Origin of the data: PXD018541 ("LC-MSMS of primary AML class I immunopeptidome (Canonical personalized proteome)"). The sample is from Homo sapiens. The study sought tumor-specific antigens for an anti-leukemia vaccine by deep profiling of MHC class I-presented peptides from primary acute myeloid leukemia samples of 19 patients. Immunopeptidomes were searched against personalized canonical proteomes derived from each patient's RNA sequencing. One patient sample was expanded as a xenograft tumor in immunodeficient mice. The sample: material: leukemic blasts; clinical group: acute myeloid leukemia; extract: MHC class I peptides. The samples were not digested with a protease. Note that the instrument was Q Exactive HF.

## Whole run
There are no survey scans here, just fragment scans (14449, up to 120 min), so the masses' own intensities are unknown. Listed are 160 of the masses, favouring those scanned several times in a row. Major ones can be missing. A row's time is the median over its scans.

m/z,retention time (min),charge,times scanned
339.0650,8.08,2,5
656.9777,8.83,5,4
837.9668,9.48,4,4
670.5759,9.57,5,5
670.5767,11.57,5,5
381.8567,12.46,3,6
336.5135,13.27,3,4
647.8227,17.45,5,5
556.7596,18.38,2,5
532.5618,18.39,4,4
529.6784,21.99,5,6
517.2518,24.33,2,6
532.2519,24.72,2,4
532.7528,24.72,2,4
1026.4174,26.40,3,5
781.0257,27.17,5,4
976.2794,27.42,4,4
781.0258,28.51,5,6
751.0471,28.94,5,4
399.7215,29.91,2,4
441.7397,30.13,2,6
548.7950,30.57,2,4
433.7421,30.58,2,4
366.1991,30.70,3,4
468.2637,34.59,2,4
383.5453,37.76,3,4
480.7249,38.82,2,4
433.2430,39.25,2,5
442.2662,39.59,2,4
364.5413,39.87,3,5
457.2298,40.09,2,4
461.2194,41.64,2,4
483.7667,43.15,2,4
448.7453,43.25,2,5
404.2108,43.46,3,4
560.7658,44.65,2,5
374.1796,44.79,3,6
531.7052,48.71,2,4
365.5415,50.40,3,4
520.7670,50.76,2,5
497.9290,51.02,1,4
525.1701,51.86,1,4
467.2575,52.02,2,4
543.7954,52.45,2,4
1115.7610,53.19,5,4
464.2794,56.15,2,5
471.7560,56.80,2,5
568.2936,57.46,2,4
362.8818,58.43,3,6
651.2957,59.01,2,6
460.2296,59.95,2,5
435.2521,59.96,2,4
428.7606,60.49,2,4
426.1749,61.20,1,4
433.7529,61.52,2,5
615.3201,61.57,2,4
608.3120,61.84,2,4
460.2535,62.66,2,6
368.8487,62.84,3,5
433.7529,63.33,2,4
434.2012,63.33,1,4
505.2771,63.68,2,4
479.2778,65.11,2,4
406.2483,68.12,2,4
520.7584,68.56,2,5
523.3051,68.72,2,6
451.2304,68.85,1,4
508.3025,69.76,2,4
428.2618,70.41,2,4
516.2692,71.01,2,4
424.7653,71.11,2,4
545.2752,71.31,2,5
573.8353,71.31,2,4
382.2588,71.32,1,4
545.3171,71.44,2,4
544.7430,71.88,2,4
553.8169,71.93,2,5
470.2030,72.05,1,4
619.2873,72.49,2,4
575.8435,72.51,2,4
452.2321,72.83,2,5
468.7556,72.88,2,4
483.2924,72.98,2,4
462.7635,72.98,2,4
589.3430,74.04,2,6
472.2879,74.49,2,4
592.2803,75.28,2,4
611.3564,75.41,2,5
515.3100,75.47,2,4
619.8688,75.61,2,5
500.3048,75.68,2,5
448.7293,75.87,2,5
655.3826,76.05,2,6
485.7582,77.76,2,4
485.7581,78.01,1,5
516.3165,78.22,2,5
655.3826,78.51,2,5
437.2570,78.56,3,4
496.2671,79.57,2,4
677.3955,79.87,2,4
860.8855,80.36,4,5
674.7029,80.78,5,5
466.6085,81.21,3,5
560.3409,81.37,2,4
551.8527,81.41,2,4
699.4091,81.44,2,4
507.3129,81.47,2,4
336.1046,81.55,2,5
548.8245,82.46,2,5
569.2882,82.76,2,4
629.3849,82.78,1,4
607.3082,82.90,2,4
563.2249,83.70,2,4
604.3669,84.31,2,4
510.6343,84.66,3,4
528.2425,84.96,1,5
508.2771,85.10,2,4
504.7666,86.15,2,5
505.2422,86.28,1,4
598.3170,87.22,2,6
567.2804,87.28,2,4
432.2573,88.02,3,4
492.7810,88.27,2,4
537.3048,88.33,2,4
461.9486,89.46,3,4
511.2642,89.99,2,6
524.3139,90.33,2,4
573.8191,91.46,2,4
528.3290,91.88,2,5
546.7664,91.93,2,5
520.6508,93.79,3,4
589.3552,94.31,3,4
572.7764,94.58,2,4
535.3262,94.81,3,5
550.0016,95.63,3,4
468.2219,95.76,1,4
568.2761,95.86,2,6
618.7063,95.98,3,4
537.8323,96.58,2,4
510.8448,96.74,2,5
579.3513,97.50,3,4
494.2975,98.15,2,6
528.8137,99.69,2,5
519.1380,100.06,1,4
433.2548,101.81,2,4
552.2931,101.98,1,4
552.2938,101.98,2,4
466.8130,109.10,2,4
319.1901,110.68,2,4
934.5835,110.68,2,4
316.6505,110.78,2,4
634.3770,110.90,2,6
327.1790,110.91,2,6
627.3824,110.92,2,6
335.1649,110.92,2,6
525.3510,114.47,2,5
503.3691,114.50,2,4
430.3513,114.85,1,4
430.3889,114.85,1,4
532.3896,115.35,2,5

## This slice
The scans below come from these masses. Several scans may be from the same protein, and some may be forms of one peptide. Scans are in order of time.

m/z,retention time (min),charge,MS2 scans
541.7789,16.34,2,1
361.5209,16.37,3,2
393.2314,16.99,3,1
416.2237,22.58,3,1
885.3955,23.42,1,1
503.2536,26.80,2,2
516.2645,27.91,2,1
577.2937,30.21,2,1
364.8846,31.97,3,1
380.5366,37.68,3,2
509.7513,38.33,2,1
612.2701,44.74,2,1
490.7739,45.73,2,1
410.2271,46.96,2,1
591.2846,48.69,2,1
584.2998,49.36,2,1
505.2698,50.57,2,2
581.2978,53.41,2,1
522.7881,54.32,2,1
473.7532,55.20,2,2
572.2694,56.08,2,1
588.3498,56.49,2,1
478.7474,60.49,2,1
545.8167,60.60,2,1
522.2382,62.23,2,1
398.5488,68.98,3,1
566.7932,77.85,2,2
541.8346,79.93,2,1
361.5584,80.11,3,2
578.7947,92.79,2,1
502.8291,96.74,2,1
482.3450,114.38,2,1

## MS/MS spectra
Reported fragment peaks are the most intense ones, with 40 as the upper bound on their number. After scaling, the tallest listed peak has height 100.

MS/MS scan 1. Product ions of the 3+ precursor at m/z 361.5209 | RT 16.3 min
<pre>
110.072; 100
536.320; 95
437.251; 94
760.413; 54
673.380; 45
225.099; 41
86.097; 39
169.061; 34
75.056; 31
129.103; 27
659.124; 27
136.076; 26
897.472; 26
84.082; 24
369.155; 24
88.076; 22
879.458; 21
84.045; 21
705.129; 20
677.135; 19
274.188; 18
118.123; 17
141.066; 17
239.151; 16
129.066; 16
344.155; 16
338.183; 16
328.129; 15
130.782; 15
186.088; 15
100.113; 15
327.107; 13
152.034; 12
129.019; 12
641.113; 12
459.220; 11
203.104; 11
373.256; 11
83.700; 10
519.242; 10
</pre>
Peak annotations: 338.183 -> y2 +RY, 437.251 -> y3 +V, 536.320 -> y4 +V, 673.380 -> y5 +H, 760.413 -> y6 +S, 897.472 -> y7 +H, 186.088 -> b2 +GQ, 879.458 -> y7-H2O, 169.061 -> b2-NH3, 225.099 -> int(HS), 84.045 -> Q-NH3 immonium, 110.072 -> H immonium, 136.076 -> Y immonium
Match: GQHSHVVRY
Confidence: secure, 99%
Other possibilities: none
Source protein: Wee1-like protein kinase (WEE1, P30291)

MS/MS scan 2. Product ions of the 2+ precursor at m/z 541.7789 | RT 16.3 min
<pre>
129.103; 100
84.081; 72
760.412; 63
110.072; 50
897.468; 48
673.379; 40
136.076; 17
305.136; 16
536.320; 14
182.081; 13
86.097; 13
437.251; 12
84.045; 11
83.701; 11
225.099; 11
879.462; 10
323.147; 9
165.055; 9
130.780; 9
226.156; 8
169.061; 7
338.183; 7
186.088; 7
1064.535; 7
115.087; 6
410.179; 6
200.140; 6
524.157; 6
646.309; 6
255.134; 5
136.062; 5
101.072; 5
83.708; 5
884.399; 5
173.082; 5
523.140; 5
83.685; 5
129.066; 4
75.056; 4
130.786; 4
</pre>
The same neutral mass as scan 1, in a different charge state and at about the same time. Recurring here: scan 1's b2, y2, y3, y4, y5, y6 and y7.
Peak annotations: 182.081 -> y1 +Y, 338.183 -> y2 +R, 437.251 -> y3 +V, 536.320 -> y4 +V, 673.379 -> y5 +H, 760.412 -> y6 +S, 897.468 -> y7 +H, 186.088 -> b2 +GQ, 323.147 -> b3 +H, 410.179 -> b4 +S, 646.309 -> b6 +HV, 879.462 -> y7-H2O, 169.061 -> b2-NH3, 305.136 -> b3-H2O, 225.099 -> int(HS), 84.045 -> Q-NH3 immonium, 101.072 -> Q immonium, 110.072 -> H immonium, 136.076 -> Y immonium
Match: GQHSHVVRY
Confidence: secure, 99%
Other possibilities: none
Source protein: Wee1-like protein kinase (WEE1, P30291)

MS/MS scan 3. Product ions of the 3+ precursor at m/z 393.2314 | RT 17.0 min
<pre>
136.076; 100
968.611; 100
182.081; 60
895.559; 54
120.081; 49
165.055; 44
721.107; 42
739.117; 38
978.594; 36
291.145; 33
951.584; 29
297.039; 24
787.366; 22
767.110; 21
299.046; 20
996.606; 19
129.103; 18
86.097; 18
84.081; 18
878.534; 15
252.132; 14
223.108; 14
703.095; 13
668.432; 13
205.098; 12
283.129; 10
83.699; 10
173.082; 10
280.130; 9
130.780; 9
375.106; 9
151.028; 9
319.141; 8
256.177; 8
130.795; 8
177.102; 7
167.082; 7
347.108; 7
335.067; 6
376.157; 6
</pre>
Peak annotations: 182.081 -> y1 +Y, 283.129 -> y2 +T, 256.177 -> b2 +RV, 668.432 -> b5 +KQR, 895.559 -> b7 +IN, 996.606 -> b8 +T, 878.534 -> b7-NH3, 978.594 -> b8-H2O, 968.611 -> a8, 84.081 -> K-NH3 immonium, 86.097 -> L/I immonium, 136.076 -> Y immonium
Match: RVKQRINTY
Confidence: secure, 99%
Other possibilities: none
Source protein: Protein-L-isoaspartate O-methyltransferase domain-containing protein 1 (PCMTD1, Q96MG8)

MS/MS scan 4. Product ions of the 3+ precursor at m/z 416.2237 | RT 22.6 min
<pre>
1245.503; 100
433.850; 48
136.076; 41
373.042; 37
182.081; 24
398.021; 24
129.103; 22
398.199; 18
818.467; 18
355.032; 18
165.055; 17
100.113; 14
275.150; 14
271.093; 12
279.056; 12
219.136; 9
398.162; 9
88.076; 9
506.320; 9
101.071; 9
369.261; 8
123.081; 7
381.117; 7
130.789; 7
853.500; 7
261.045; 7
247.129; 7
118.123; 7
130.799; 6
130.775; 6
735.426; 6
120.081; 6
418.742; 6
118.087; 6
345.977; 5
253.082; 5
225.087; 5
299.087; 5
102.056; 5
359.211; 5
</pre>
Peak annotations: 182.081 -> y1 +Y, 369.261 -> b3 +RVI, 506.320 -> b4 +H, 735.426 -> b6 +TQ, 418.742 -> b7++ +T, 120.081 -> b2-NH3++, 359.211 -> b6-H2O++, 818.467 -> b7-H2O, 101.071 -> Q immonium, 136.076 -> Y immonium
Match: RVIHTQTQTY
Confidence: secure, 99%
Other possibilities: none
Source protein: SH3 domain-containing protein 21 (SH3D21, A4FU49)

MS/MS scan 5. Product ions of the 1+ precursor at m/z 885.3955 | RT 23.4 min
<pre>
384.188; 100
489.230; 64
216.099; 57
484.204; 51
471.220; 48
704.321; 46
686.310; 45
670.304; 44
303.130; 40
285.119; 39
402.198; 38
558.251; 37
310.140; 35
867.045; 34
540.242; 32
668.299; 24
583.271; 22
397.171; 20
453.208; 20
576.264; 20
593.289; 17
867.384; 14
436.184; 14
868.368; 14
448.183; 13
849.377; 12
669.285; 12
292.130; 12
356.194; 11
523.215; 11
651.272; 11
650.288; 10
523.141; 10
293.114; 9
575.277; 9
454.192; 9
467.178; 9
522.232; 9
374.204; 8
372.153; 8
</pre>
Peak annotations: 310.140 -> y2 +QY, 397.171 -> y3 +S, 484.204 -> y4 +S, 583.271 -> y5 +V, 670.304 -> y6 +S, 216.099 -> b2 +SQ, 303.130 -> b3 +S, 402.198 -> b4 +V, 489.230 -> b5 +S, 576.264 -> b6 +S, 704.321 -> b7 +Q, 292.130 -> y2-H2O, 467.178 -> y4-NH3, 384.188 -> b4-H2O, 471.220 -> b5-H2O, 558.251 -> b6-H2O, 686.310 -> b7-H2O, 374.204 -> a4, 867.384 -> p-H2O, 868.368 -> p-NH3
Match: SQSVSSQY
Confidence: secure, 99%
Other possibilities: none
Source protein: Methylosome subunit pICln (CLNS1A, P54105)

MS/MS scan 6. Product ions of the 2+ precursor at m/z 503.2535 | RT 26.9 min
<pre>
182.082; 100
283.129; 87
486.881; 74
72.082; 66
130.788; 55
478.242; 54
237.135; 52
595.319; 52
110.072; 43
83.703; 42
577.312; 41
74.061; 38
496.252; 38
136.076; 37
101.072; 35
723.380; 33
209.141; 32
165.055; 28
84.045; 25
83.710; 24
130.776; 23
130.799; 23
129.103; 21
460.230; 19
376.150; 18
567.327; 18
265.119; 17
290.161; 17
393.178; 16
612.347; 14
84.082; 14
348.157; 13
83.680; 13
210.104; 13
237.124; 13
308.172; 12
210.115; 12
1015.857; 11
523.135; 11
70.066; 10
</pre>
Peak annotations: 182.082 -> y1 +Y, 283.129 -> y2 +T, 237.135 -> b2 +HV, 308.172 -> b3 +A, 496.252 -> b5 +ST, 595.319 -> b6 +V, 723.380 -> b7 +Q, 265.119 -> y2-H2O, 393.178 -> y3-H2O, 290.161 -> b3-H2O, 478.242 -> b5-H2O, 577.312 -> b6-H2O, 209.141 -> a2, 567.327 -> a6, 72.082 -> V immonium, 74.061 -> T immonium, 84.045 -> Q-NH3 immonium, 101.072 -> Q immonium, 110.072 -> H immonium, 136.076 -> Y immonium
Match: HVASTVQTY
Confidence: secure, 99%
Other possibilities: none
Source protein: Ankyrin repeat and BTB/POZ domain-containing protein 1 (ABTB1, Q969K4)

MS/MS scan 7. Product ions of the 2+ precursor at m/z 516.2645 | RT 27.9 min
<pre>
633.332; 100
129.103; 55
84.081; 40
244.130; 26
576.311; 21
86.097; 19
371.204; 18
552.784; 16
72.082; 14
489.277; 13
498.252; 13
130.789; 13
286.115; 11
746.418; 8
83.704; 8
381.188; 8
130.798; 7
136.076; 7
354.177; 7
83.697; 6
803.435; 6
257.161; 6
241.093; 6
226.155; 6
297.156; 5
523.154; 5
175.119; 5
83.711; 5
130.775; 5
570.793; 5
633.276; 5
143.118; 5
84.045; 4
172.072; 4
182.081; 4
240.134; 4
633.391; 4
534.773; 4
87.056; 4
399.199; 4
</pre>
Peak annotations: none made
Match: no reliable match

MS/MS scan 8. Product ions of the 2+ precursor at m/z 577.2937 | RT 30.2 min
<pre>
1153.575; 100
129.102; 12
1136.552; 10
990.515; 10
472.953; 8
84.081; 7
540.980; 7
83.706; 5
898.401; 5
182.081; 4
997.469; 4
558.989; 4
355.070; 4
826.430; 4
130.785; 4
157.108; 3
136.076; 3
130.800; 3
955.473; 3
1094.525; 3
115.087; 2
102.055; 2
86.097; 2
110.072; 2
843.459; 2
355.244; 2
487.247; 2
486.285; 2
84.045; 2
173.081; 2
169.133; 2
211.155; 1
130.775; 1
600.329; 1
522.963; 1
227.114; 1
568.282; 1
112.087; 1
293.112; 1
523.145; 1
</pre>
Peak annotations: 182.081 -> y1 +Y, 898.401 -> y7, 997.469 -> y8 +V, 355.244 -> b3 +RVV, 486.285 -> b4 +M, 600.329 -> b5 +N, 843.459 -> b7 +SR, 293.112 -> y2-H2O, 826.430 -> b7-NH3, 955.473 -> b8-NH3, 568.282 -> p-H2O++, 1153.575 -> p, 84.045 -> E-H2O immonium, 102.055 -> E immonium, 112.087 -> R-NH3 immonium, 136.076 -> Y immonium
Match: RVVMNSREY
Confidence: probable, 90%
Other possibilities: none
Source protein: Galectin-10 (CLC, Q05315)

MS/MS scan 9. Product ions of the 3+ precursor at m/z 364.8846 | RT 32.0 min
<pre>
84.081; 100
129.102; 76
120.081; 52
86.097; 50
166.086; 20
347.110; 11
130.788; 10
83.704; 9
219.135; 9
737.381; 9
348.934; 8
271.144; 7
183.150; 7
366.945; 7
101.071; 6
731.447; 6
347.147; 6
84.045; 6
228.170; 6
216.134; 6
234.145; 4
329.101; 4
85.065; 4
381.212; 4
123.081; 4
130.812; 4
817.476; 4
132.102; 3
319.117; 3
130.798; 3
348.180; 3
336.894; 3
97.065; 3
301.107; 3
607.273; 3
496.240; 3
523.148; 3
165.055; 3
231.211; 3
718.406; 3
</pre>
Peak annotations: 166.086 -> y1 +F, 381.212 -> y3 +SK, 496.240 -> y4 +D, 737.381 -> y6 +IQ, 228.170 -> b2 +KV, 607.273 -> y5-NH3, 84.045 -> Q-NH3 immonium, 84.081 -> K-NH3 immonium, 86.097 -> L/I immonium, 101.071 -> Q immonium, 120.081 -> F immonium
Match: KVKIQDSKF
Confidence: secure, 99%
Other possibilities: none
Source protein: Phosphoinositide 3-kinase regulatory subunit 6 (PIK3R6, Q5UE93)

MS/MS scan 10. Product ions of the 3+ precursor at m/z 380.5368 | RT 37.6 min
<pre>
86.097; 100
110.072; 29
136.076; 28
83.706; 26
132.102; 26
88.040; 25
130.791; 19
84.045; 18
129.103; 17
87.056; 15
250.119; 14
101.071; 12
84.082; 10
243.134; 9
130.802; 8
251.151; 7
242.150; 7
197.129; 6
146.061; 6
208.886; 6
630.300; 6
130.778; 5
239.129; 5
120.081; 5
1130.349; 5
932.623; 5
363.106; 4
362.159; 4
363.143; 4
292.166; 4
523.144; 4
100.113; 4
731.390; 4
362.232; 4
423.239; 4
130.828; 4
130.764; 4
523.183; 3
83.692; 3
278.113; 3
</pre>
Peak annotations: none made
Match: no reliable match

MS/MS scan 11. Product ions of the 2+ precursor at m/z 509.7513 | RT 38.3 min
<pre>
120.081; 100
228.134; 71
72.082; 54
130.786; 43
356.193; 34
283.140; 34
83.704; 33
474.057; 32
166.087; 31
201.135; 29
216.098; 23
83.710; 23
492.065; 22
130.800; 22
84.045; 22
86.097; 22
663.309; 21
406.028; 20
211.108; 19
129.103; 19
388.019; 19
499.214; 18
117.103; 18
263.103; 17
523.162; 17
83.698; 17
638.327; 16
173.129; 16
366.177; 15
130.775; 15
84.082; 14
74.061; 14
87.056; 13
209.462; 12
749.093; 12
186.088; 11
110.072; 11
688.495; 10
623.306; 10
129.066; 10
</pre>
Peak annotations: 166.087 -> y1 +F, 663.309 -> y6, 228.134 -> b2 +VQ, 356.193 -> b3 +Q, 638.327 -> b6 +PGQ, 263.103 -> y2-NH3, 211.108 -> b2-NH3, 283.140 -> int(QPG), 72.082 -> V immonium, 74.061 -> T immonium, 84.045 -> Q-NH3 immonium, 87.056 -> N immonium, 120.081 -> F immonium
Match: VQQPGQTNF
Confidence: probable, 95%
Other possibilities: none
Source protein: Protein PRRC2C (PRRC2C, Q9Y520)

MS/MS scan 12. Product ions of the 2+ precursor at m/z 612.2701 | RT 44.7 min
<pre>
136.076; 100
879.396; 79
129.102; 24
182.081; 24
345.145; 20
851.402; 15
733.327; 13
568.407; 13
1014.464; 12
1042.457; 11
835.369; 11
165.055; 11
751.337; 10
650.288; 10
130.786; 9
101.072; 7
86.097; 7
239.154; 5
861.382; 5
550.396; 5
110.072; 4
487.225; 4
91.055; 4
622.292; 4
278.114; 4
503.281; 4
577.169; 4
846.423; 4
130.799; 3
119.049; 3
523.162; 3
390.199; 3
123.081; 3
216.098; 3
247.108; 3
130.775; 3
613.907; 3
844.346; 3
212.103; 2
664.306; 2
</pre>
Peak annotations: 182.081 -> y1 +Y, 345.145 -> y2 +Y, 216.098 -> b2 +SQ, 487.225 -> b4 +RD, 650.288 -> b5 +Y, 751.337 -> b6 +T, 879.396 -> b7 +Q, 1042.457 -> b8 +Y, 733.327 -> b6-H2O, 861.382 -> b7-H2O, 622.292 -> a5, 851.402 -> a7, 1014.464 -> a8, 101.072 -> Q immonium, 136.076 -> Y immonium
Match: SQRDYTQYY
Confidence: secure, 99%
Other possibilities: none
Source protein: Translation initiation factor eIF2 assembly protein (CDC123, O75794)

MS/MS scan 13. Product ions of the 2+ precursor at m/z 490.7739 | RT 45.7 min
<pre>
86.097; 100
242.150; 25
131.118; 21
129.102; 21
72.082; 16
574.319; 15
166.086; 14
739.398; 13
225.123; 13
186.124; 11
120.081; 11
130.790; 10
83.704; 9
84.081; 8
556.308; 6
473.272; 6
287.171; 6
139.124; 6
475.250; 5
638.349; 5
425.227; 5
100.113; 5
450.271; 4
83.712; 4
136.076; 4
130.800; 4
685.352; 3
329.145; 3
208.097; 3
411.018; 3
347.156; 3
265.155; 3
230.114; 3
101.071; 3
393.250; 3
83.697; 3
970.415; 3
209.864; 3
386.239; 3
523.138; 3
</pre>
Peak annotations: 166.086 -> y1 +F, 265.155 -> y2 +V, 393.250 -> y3 +K, 450.271 -> y4 +G, 638.349 -> y6 +ST, 739.398 -> y7 +T, 242.150 -> b2 +IQ, 425.227 -> y8-H2O++, 225.123 -> b2-NH3, 186.124 -> int(GK), 230.114 -> int(QT), 287.171 -> int(TGK), 347.156 -> int(TSTG), 386.239 -> int(TGKV), 72.082 -> V immonium, 84.081 -> K-NH3 immonium, 86.097 -> L/I immonium, 101.071 -> Q immonium, 120.081 -> F immonium
Match: IQTSTGKVF
Confidence: secure, 99%
Other possibilities: none
Source protein: Iron-responsive element-binding protein 2 (IREB2, P48200)

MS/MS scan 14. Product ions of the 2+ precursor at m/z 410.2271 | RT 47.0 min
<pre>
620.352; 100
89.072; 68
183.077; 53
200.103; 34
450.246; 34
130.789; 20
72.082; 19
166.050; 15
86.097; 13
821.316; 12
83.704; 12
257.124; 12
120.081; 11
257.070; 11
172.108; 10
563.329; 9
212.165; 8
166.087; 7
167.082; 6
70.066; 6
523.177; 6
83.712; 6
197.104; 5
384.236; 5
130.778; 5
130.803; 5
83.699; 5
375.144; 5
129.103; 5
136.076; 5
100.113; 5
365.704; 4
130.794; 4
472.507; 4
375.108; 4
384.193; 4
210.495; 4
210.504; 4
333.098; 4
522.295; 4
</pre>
Peak annotations: 166.087 -> y1 +F, 450.246 -> y4 +GRA, 563.329 -> y5 +I, 620.352 -> y6 +G, 200.103 -> b2 +AQ, 257.124 -> b3 +G, 183.077 -> b2-NH3, 172.108 -> a2, 384.236 -> int(GIGR), 86.097 -> L/I immonium, 120.081 -> F immonium
Match: AQGIGRAF
Confidence: secure, 99%
Other possibilities: none
Source protein: 15-hydroxyprostaglandin dehydrogenase [NAD(+)] (HPGD, P15428)

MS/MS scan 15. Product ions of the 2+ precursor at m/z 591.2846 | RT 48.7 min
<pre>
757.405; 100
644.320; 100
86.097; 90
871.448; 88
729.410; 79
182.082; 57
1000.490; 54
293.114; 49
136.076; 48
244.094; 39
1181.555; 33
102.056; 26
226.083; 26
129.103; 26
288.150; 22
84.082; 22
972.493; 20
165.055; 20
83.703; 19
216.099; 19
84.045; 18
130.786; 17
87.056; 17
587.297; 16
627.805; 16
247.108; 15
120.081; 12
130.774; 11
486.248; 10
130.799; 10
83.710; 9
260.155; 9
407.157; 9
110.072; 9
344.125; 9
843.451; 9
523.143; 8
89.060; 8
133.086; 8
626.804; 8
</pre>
Peak annotations: 182.082 -> y1 +Y, 288.150 -> b2 +RM, 486.248 -> b4 +PT, 587.297 -> b5 +T, 644.320 -> b6 +G, 757.405 -> b7 +I, 871.448 -> b8 +N, 1000.490 -> b9 +E, 293.114 -> y2-H2O, 407.157 -> y3-H2O, 260.155 -> a2, 729.410 -> a7, 843.451 -> a8, 972.493 -> a9, 216.099 -> int(NE-CO), 226.083 -> int(NE-H2O), 244.094 -> int(NE), 84.045 -> E-H2O immonium, 86.097 -> L/I immonium, 87.056 -> N immonium, 102.056 -> E immonium, 136.076 -> Y immonium
Match: RMPTTGINEY
Confidence: secure, 99%
Other possibilities: none
Source protein: Guanine nucleotide-binding protein subunit alpha-15 (GNA15, P30679)

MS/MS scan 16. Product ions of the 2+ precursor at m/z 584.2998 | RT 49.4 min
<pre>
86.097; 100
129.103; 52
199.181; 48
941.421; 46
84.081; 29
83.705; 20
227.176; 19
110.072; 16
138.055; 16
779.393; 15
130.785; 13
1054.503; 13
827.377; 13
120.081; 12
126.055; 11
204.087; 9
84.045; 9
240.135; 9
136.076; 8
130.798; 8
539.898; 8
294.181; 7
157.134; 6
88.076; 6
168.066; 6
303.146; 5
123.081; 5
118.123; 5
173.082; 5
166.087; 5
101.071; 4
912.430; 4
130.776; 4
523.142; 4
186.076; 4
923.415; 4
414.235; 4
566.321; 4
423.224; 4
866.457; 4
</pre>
Peak annotations: 166.087 -> y1 +F, 294.181 -> y2 +K, 423.224 -> y3 +E, 827.377 -> y7, 941.421 -> y8 +N, 1054.503 -> y9 +L, 227.176 -> b2 +IL, 923.415 -> y8-H2O, 199.181 -> a2, 84.045 -> E-H2O immonium, 84.081 -> K-NH3 immonium, 86.097 -> L/I immonium, 120.081 -> F immonium
Match: ILNSSTEEKF
Confidence: secure, 99%
Other possibilities: none
Source protein: Erbin (ERBIN, Q96RT1)

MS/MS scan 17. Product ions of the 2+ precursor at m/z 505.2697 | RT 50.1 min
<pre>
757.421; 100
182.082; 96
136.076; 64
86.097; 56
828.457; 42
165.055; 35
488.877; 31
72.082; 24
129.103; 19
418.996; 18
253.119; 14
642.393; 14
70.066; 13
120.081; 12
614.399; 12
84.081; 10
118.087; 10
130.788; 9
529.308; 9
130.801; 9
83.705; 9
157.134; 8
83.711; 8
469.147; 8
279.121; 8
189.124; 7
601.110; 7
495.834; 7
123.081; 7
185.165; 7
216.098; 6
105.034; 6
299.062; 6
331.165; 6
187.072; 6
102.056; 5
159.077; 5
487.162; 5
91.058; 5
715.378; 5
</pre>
Peak annotations: 182.082 -> y1 +Y, 253.119 -> y2 +A, 529.308 -> b5, 642.393 -> b6 +I, 757.421 -> b7 +D, 828.457 -> b8 +A, 157.134 -> a2, 614.399 -> a6, 159.077 -> int(DA-CO), 187.072 -> int(DA), 86.097 -> L/I immonium, 136.076 -> Y immonium
Match: ALRTSIDAY
Confidence: secure, 99%
Other possibilities: none
Source protein: Clathrin heavy chain 1 (CLTC, Q00610)

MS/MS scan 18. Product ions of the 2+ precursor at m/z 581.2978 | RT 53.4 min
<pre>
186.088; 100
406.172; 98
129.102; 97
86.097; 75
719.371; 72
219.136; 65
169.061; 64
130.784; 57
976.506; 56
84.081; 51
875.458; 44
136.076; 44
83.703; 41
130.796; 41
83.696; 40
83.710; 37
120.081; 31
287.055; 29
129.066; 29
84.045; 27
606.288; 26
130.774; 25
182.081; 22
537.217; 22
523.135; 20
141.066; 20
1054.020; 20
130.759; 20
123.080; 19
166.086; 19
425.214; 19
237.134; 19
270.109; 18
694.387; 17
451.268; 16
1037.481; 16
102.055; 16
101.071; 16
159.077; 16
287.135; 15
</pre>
Peak annotations: 182.081 -> y1 +Y, 406.172 -> y3 +HS, 606.288 -> y5 +TV, 719.371 -> y6 +L, 875.458 -> y8 +GV, 976.506 -> y9 +T, 186.088 -> b2 +GQ, 287.135 -> b3 +T, 169.061 -> b2-NH3, 270.109 -> b3-NH3, 425.214 -> b5-H2O, 141.066 -> int(TG-H2O), 159.077 -> int(TG), 237.134 -> int(VH), 451.268 -> int(LTVH), 84.045 -> Q-NH3 immonium, 86.097 -> L/I immonium, 101.071 -> Q immonium, 136.076 -> Y immonium
Match: GQTGVLTVHSY
Confidence: secure, 99%
Other possibilities: none
Source protein: Lysine-specific demethylase 4A (KDM4A, O75164)

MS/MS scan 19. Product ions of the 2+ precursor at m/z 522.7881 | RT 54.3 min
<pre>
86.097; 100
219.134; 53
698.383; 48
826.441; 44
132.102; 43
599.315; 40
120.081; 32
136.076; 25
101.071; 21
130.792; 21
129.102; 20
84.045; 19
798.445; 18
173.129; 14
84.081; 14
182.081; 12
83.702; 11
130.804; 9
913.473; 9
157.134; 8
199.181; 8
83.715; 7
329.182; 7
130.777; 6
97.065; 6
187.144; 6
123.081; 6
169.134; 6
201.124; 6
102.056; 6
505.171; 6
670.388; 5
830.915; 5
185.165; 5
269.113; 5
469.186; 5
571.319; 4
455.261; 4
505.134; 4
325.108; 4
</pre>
Peak annotations: 132.102 -> y1 +L, 219.134 -> y2 +S, 599.315 -> b5, 698.383 -> b6 +V, 826.441 -> b7 +Q, 913.473 -> b8 +S, 201.124 -> y2-H2O, 329.182 -> y3-H2O, 157.134 -> a2, 571.319 -> a5, 670.388 -> a6, 798.445 -> a7, 84.045 -> E-H2O immonium, 86.097 -> L/I immonium, 101.071 -> Q immonium, 102.056 -> E immonium
Match: ALREEVQSL
Confidence: probable, 85%
Other possibilities: none
Source protein: Nuclear mitotic apparatus protein 1 (NUMA1, Q14980)

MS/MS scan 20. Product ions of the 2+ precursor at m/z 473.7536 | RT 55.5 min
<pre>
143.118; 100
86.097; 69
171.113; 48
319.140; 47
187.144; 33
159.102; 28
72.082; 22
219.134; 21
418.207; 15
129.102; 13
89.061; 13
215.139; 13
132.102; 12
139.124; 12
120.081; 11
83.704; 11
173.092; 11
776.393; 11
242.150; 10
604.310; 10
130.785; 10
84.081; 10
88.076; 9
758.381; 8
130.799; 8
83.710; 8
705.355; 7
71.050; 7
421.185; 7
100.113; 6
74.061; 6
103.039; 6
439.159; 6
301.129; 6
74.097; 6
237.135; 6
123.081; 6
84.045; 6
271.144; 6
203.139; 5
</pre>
Peak annotations: 319.140 -> y2 +HY, 418.207 -> y3 +V, 604.310 -> y5 +SV, 705.355 -> y6 +T, 776.393 -> y7 +A, 171.113 -> b2 +GL, 242.150 -> b3 +A, 301.129 -> y2-H2O, 758.381 -> y7-H2O, 143.118 -> a2, 173.092 -> int(AT), 237.135 -> int(VH), 72.082 -> V immonium, 74.061 -> T immonium, 86.097 -> L/I immonium
Match: GLATSVVHY
Confidence: secure, 99%
Other possibilities: none
Source protein: Proline-rich protein 12 (PRR12, Q9ULL5)

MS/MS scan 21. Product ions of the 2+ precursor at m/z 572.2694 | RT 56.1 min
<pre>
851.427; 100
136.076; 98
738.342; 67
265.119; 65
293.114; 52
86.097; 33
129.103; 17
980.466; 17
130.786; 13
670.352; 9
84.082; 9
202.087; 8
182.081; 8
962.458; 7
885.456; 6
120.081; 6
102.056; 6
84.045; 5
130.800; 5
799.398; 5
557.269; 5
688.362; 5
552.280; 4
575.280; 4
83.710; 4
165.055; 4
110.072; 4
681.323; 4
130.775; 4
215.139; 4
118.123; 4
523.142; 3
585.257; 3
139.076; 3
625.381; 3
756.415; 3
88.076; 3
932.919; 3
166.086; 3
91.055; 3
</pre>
Peak annotations: 182.081 -> y1 +Y, 552.280 -> y4 +RVD, 681.323 -> y5 +E, 738.342 -> y6 +G, 851.427 -> y7 +I, 980.466 -> y8 +E, 293.114 -> b2 +YE, 962.458 -> b8, 265.119 -> a2, 84.045 -> E-H2O immonium, 86.097 -> L/I immonium, 102.056 -> E immonium, 136.076 -> Y immonium
Match: YEIGERVDY
Confidence: secure, 99%
Other possibilities: none
Source protein: Membrane cofactor protein (CD46, P15529)

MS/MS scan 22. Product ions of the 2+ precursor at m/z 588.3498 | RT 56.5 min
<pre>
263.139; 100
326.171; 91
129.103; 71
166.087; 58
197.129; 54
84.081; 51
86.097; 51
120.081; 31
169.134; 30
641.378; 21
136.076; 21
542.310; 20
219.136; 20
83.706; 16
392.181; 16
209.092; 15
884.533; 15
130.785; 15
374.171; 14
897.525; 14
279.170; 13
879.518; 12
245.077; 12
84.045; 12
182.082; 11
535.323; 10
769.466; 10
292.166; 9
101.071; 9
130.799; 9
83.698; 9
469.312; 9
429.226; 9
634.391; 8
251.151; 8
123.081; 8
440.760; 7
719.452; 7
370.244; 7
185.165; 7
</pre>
Peak annotations: 166.087 -> y1 +F, 279.170 -> y2 +I, 535.323 -> y4 +KQ, 634.391 -> y5 +V, 884.533 -> y7 +HI, 292.166 -> b2 +KY, 429.226 -> b3 +H, 542.310 -> b4 +I, 641.378 -> b5 +V, 769.466 -> b6 +K, 897.525 -> b7 +Q, 879.518 -> b7-H2O, 440.760 -> b7-NH3++, 251.151 -> int(HI), 370.244 -> int(KQI), 469.312 -> int(IVKQ), 84.045 -> Q-NH3 immonium, 84.081 -> K-NH3 immonium, 86.097 -> L/I immonium, 101.071 -> Q immonium, 120.081 -> F immonium, 136.076 -> Y immonium
Match: KYHIVKQIF
Confidence: secure, 99%
Other possibilities: none
Source protein: Probable E3 ubiquitin-protein ligase HERC3 (HERC3, Q15034)

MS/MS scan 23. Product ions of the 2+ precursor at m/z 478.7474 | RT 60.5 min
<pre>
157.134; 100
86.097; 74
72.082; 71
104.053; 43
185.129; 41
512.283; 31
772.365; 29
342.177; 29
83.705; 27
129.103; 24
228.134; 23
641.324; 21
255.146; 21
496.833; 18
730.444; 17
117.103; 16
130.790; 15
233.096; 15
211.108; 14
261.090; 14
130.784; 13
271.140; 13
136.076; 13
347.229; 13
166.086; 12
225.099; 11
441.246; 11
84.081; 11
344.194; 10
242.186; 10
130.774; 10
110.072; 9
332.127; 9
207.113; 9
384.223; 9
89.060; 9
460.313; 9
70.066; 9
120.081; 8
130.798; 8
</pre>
Peak annotations: 255.146 -> y2 +HV, 342.177 -> y3 +S, 441.246 -> y4 +V, 512.283 -> y5 +A, 641.324 -> y6 +E, 772.365 -> y7 +M, 185.129 -> b2 +AL, 157.134 -> a2, 225.099 -> int(SH), 233.096 -> int(ME-CO), 261.090 -> int(ME), 332.127 -> int(MEA), 72.082 -> V immonium, 86.097 -> L/I immonium, 104.053 -> M immonium, 110.072 -> H immonium
Match: ALMEAVSHV
Confidence: secure, 99%
Other possibilities: none
Source protein: Brefeldin A-inhibited guanine nucleotide-exchange protein 1 (ARFGEF1, Q9Y6D6)

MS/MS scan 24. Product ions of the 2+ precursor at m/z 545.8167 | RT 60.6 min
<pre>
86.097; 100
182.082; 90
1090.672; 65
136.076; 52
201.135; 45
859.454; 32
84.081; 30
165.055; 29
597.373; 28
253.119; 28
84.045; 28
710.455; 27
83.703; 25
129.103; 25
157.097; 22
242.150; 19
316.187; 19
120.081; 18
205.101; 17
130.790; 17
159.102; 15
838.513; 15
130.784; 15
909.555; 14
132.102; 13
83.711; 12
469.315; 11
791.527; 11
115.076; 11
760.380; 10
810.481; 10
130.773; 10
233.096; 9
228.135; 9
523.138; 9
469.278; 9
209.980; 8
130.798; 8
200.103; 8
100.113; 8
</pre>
Peak annotations: 182.082 -> y1 +Y, 253.119 -> y2 +A, 469.315 -> b4, 597.373 -> b5 +Q, 710.455 -> b6 +I, 838.513 -> b7 +Q, 909.555 -> b8 +A, 469.278 -> int(LQVQ), 84.045 -> Q-NH3 immonium, 84.081 -> K-NH3 immonium, 86.097 -> L/I immonium, 136.076 -> Y immonium
Match: KLQVQIQAY
Confidence: secure, 99%
Other possibilities: none
Source protein: Formin-like protein 3 (FMNL3, Q8IVF7) (or a close relative)

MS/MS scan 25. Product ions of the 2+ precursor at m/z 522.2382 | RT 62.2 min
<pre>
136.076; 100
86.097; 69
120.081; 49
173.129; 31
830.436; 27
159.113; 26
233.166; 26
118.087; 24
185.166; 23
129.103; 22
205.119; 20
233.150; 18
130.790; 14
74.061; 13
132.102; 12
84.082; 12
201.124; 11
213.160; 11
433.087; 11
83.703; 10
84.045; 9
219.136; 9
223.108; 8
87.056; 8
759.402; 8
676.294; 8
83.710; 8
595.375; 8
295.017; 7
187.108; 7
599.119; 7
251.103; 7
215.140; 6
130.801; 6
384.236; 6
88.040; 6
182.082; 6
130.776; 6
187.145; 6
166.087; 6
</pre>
Peak annotations: 118.087 -> y1 +V, 205.119 -> y2 +S, 676.294 -> b6, 187.108 -> y2-H2O, 233.166 -> a2, 223.108 -> int(YS-CO), 251.103 -> int(YS), 86.097 -> L/I immonium, 87.056 -> N immonium, 88.040 -> D immonium, 120.081 -> F immonium, 136.076 -> Y immonium
Match: FIDDANYSV
Confidence: probable, 90%
Other possibilities: none
Source protein: Antizyme inhibitor 1 (AZIN1, O14977)

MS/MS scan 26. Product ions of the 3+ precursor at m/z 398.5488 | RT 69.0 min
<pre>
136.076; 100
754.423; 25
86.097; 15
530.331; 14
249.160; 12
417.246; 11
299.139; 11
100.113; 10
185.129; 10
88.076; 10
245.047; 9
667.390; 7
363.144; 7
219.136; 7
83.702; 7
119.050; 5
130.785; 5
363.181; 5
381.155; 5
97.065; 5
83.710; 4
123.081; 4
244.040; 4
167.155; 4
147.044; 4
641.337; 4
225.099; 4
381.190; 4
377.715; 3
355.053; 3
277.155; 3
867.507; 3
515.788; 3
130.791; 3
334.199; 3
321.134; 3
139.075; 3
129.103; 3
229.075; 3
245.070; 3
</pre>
Peak annotations: 417.246 -> y3 +ERI, 530.331 -> y4 +L, 667.390 -> y5 +H, 334.199 -> y5++, 754.423 -> y6 +S, 377.715 -> y6++, 867.507 -> y7 +L, 515.788 -> y8++ +Y, 299.139 -> a2, 225.099 -> int(SH), 249.160 -> int(YL-CO), 277.155 -> int(YL), 86.097 -> L/I immonium, 136.076 -> Y immonium
Match: YYLSHLERI
Confidence: secure, 99%
Other possibilities: none
Source protein: Guanine nucleotide-binding protein subunit alpha-15 (GNA15, P30679)

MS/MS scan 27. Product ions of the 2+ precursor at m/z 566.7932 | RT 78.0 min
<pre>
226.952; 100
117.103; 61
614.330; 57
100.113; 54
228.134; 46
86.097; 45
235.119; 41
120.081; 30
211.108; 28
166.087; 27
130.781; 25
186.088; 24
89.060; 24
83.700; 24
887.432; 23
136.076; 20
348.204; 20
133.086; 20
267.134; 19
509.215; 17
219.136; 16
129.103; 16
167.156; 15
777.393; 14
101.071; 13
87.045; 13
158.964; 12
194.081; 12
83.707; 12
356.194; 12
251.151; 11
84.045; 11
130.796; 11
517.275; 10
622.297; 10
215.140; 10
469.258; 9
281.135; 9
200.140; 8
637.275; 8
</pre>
Peak annotations: 166.087 -> y1 +F, 267.134 -> y2 +T, 517.275 -> y4 +HI, 614.330 -> y5 +P, 777.393 -> y6 +Y, 228.134 -> b2 +VQ, 356.194 -> b3 +Q, 211.108 -> b2-NH3, 200.140 -> a2, 348.204 -> int(PHI), 84.045 -> Q-NH3 immonium, 86.097 -> L/I immonium, 101.071 -> Q immonium, 120.081 -> F immonium, 136.076 -> Y immonium
Match: VQQYPHITF
Confidence: secure, 99%
Other possibilities: none
Source protein: F-box/LRR-repeat protein 17 (FBXL17, Q9UF56)

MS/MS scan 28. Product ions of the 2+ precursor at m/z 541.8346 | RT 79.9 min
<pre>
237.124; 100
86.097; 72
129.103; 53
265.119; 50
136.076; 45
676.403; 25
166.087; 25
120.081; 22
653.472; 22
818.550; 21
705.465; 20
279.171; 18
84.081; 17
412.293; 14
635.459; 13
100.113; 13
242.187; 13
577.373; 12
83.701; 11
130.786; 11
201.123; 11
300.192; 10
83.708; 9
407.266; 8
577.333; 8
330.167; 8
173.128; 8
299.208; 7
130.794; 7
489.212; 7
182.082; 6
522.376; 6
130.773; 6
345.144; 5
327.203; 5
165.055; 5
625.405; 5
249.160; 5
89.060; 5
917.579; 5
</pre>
Peak annotations: 166.087 -> y1 +F, 279.171 -> y2 +L, 407.266 -> y3 +K, 577.373 -> y5 +AV, 705.465 -> y6 +K, 818.550 -> y7 +L, 265.119 -> b2 +TY, 577.333 -> b5 +LKA, 676.403 -> b6 +V, 917.579 -> b8 +KL, 237.124 -> a2, 242.187 -> int(LK), 299.208 -> int(KAV), 412.293 -> int(LKAV), 84.081 -> K-NH3 immonium, 86.097 -> L/I immonium, 120.081 -> F immonium, 136.076 -> Y immonium
Match: TYLKAVKLF
Confidence: secure, 99%
Other possibilities: none
Source protein: Iron-responsive element-binding protein 2 (IREB2, P48200)

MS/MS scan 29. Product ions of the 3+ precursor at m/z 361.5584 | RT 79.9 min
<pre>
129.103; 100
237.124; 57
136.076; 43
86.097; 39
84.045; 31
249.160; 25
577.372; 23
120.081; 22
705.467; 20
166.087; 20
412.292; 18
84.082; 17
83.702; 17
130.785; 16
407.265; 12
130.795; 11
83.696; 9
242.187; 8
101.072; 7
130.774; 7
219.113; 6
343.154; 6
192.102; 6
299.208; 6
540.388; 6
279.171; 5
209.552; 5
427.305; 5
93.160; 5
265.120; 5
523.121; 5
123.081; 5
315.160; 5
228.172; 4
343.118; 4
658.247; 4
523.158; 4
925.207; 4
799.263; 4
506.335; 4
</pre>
Same neutral mass as scan 28, at another charge and at about the same time. Recurring here: scan 28's b2, y1, y2, y3, y5 and y6.
Peak annotations: 166.087 -> y1 +F, 279.171 -> y2 +L, 407.265 -> y3 +K, 506.335 -> y4 +V, 577.372 -> y5 +A, 705.467 -> y6 +K, 265.120 -> b2 +TY, 237.124 -> a2, 228.172 -> int(VK), 242.187 -> int(LK), 299.208 -> int(KAV), 412.292 -> int(LKAV), 427.305 -> int(KAVK), 84.082 -> K-NH3 immonium, 86.097 -> L/I immonium, 120.081 -> F immonium, 136.076 -> Y immonium
Match: TYLKAVKLF
Confidence: secure, 99%
Other possibilities: none
Source protein: Iron-responsive element-binding protein 2 (IREB2, P48200)

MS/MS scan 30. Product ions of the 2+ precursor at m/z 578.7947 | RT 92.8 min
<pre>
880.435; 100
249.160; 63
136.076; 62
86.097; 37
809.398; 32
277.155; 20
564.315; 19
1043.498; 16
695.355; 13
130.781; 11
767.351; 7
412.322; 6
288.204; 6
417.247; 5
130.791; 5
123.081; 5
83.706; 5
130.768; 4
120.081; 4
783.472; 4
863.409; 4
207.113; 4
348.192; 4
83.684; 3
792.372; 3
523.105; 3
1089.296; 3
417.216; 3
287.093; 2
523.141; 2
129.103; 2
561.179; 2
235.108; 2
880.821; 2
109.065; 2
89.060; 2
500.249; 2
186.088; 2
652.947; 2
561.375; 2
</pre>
Peak annotations: 288.204 -> y2 +RL, 417.247 -> y3 +E, 564.315 -> y4 +F, 695.355 -> y5 +M, 809.398 -> y6 +N, 880.435 -> y7 +A, 1043.498 -> y8 +Y, 277.155 -> b2 +LY, 348.192 -> b3 +A, 792.372 -> y6-NH3, 863.409 -> y7-NH3, 249.160 -> a2, 186.088 -> int(AN), 207.113 -> int(YA-CO), 235.108 -> int(YA), 86.097 -> L/I immonium, 120.081 -> F immonium, 136.076 -> Y immonium
Match: LYANMFERL
Confidence: secure, 99%
Other possibilities: none
Source protein: Peptidyl-prolyl cis-trans isomerase FKBP4 (FKBP4, Q02790)

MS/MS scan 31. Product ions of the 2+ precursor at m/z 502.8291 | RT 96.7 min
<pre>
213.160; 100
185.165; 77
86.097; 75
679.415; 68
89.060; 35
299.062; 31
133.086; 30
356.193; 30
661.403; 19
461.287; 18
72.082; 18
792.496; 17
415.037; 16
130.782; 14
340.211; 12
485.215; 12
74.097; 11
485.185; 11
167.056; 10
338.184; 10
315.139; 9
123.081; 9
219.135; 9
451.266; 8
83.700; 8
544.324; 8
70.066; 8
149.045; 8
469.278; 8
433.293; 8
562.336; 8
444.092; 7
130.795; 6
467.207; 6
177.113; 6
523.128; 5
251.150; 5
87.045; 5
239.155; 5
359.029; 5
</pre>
Peak annotations: 219.135 -> y2 +TV, 356.193 -> y3 +H, 469.278 -> y4 +L, 679.415 -> y6 +PL, 340.211 -> y6++, 792.496 -> y7 +I, 213.160 -> b2 +VI, 338.184 -> y3-H2O, 451.266 -> y4-H2O, 661.403 -> y6-H2O, 185.165 -> a2, 251.150 -> int(LH), 461.287 -> int(PLLH), 562.336 -> int(PLLHT), 70.066 -> P immonium, 72.082 -> V immonium, 86.097 -> L/I immonium
Match: VIIPLLHTV
Confidence: secure, 99%
Other possibilities: none
Source protein: Phosphoinositide 3-kinase regulatory subunit 6 (PIK3R6, Q5UE93)

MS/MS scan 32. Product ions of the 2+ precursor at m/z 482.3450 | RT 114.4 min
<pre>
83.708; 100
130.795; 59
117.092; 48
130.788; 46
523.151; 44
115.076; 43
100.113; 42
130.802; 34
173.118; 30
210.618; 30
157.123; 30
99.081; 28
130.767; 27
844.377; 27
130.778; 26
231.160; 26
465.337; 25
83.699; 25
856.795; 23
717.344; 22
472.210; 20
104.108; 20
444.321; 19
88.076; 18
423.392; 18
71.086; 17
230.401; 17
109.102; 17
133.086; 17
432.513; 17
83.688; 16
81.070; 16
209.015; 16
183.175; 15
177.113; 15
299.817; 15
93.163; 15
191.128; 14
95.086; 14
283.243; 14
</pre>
Peak annotations: none made
Match: unidentified

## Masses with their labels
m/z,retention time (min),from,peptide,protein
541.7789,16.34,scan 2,GQHSHVVRY,WEE1
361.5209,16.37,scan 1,GQHSHVVRY,WEE1
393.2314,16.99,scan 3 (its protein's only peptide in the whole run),RVKQRINTY,PCMTD1 (rests on one peptide)
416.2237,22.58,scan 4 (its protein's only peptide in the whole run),RVIHTQTQTY,SH3D21 (rests on one peptide)
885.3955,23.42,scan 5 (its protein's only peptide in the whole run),SQSVSSQY,CLNS1A (rests on one peptide)
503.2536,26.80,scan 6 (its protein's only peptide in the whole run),HVASTVQTY,ABTB1 (rests on one peptide)
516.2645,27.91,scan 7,unlabelled,-
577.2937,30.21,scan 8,RVVMNSREY,CLC
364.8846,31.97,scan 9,KVKIQDSKF,PIK3R6
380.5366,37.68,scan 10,unlabelled,-
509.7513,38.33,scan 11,VQQPGQTNF,PRRC2C
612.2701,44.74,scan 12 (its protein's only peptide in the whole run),SQRDYTQYY,CDC123 (rests on one peptide)
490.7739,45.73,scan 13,IQTSTGKVF,IREB2
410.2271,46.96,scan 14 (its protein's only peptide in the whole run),AQGIGRAF,HPGD (rests on one peptide)
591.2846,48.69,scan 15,RMPTTGINEY,GNA15
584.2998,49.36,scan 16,ILNSSTEEKF,ERBIN
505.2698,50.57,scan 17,ALRTSIDAY,CLTC
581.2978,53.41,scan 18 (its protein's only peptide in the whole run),GQTGVLTVHSY,KDM4A (rests on one peptide)
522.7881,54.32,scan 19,ALREEVQSL,NUMA1
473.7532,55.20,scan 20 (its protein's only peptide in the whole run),GLATSVVHY,PRR12 (rests on one peptide)
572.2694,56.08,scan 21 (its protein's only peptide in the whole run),YEIGERVDY,CD46 (rests on one peptide)
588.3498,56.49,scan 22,KYHIVKQIF,HERC3
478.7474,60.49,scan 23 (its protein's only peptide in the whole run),ALMEAVSHV,ARFGEF1 (rests on one peptide)
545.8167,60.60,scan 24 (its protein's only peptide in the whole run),KLQVQIQAY,FMNL3 (or a close relative) (rests on one peptide)
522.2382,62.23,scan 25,FIDDANYSV,AZIN1
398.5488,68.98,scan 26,YYLSHLERI,GNA15
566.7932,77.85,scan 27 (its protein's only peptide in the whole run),VQQYPHITF,FBXL17 (rests on one peptide)
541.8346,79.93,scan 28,TYLKAVKLF,IREB2
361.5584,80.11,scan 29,TYLKAVKLF,IREB2
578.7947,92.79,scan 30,LYANMFERL,FKBP4
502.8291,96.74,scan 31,VIIPLLHTV,PIK3R6
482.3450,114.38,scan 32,unlabelled,-

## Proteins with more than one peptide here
- Scans 9 and 31: 2 peptides of Phosphoinositide 3-kinase regulatory subunit 6 (PIK3R6, Q5UE93). These scans cover residues 72-80 and 562-570 of its 754 residues.
- Scans 13, 28 and 29: 2 peptides of Iron-responsive element-binding protein 2 (IREB2, P48200). These scans cover residues 410-418 and 926-934 of its 963 residues.
- Scans 15 and 26: 2 peptides of Guanine nucleotide-binding protein subunit alpha-15 (GNA15, P30679). These scans cover residues 162-170 and 186-195 of its 374 residues.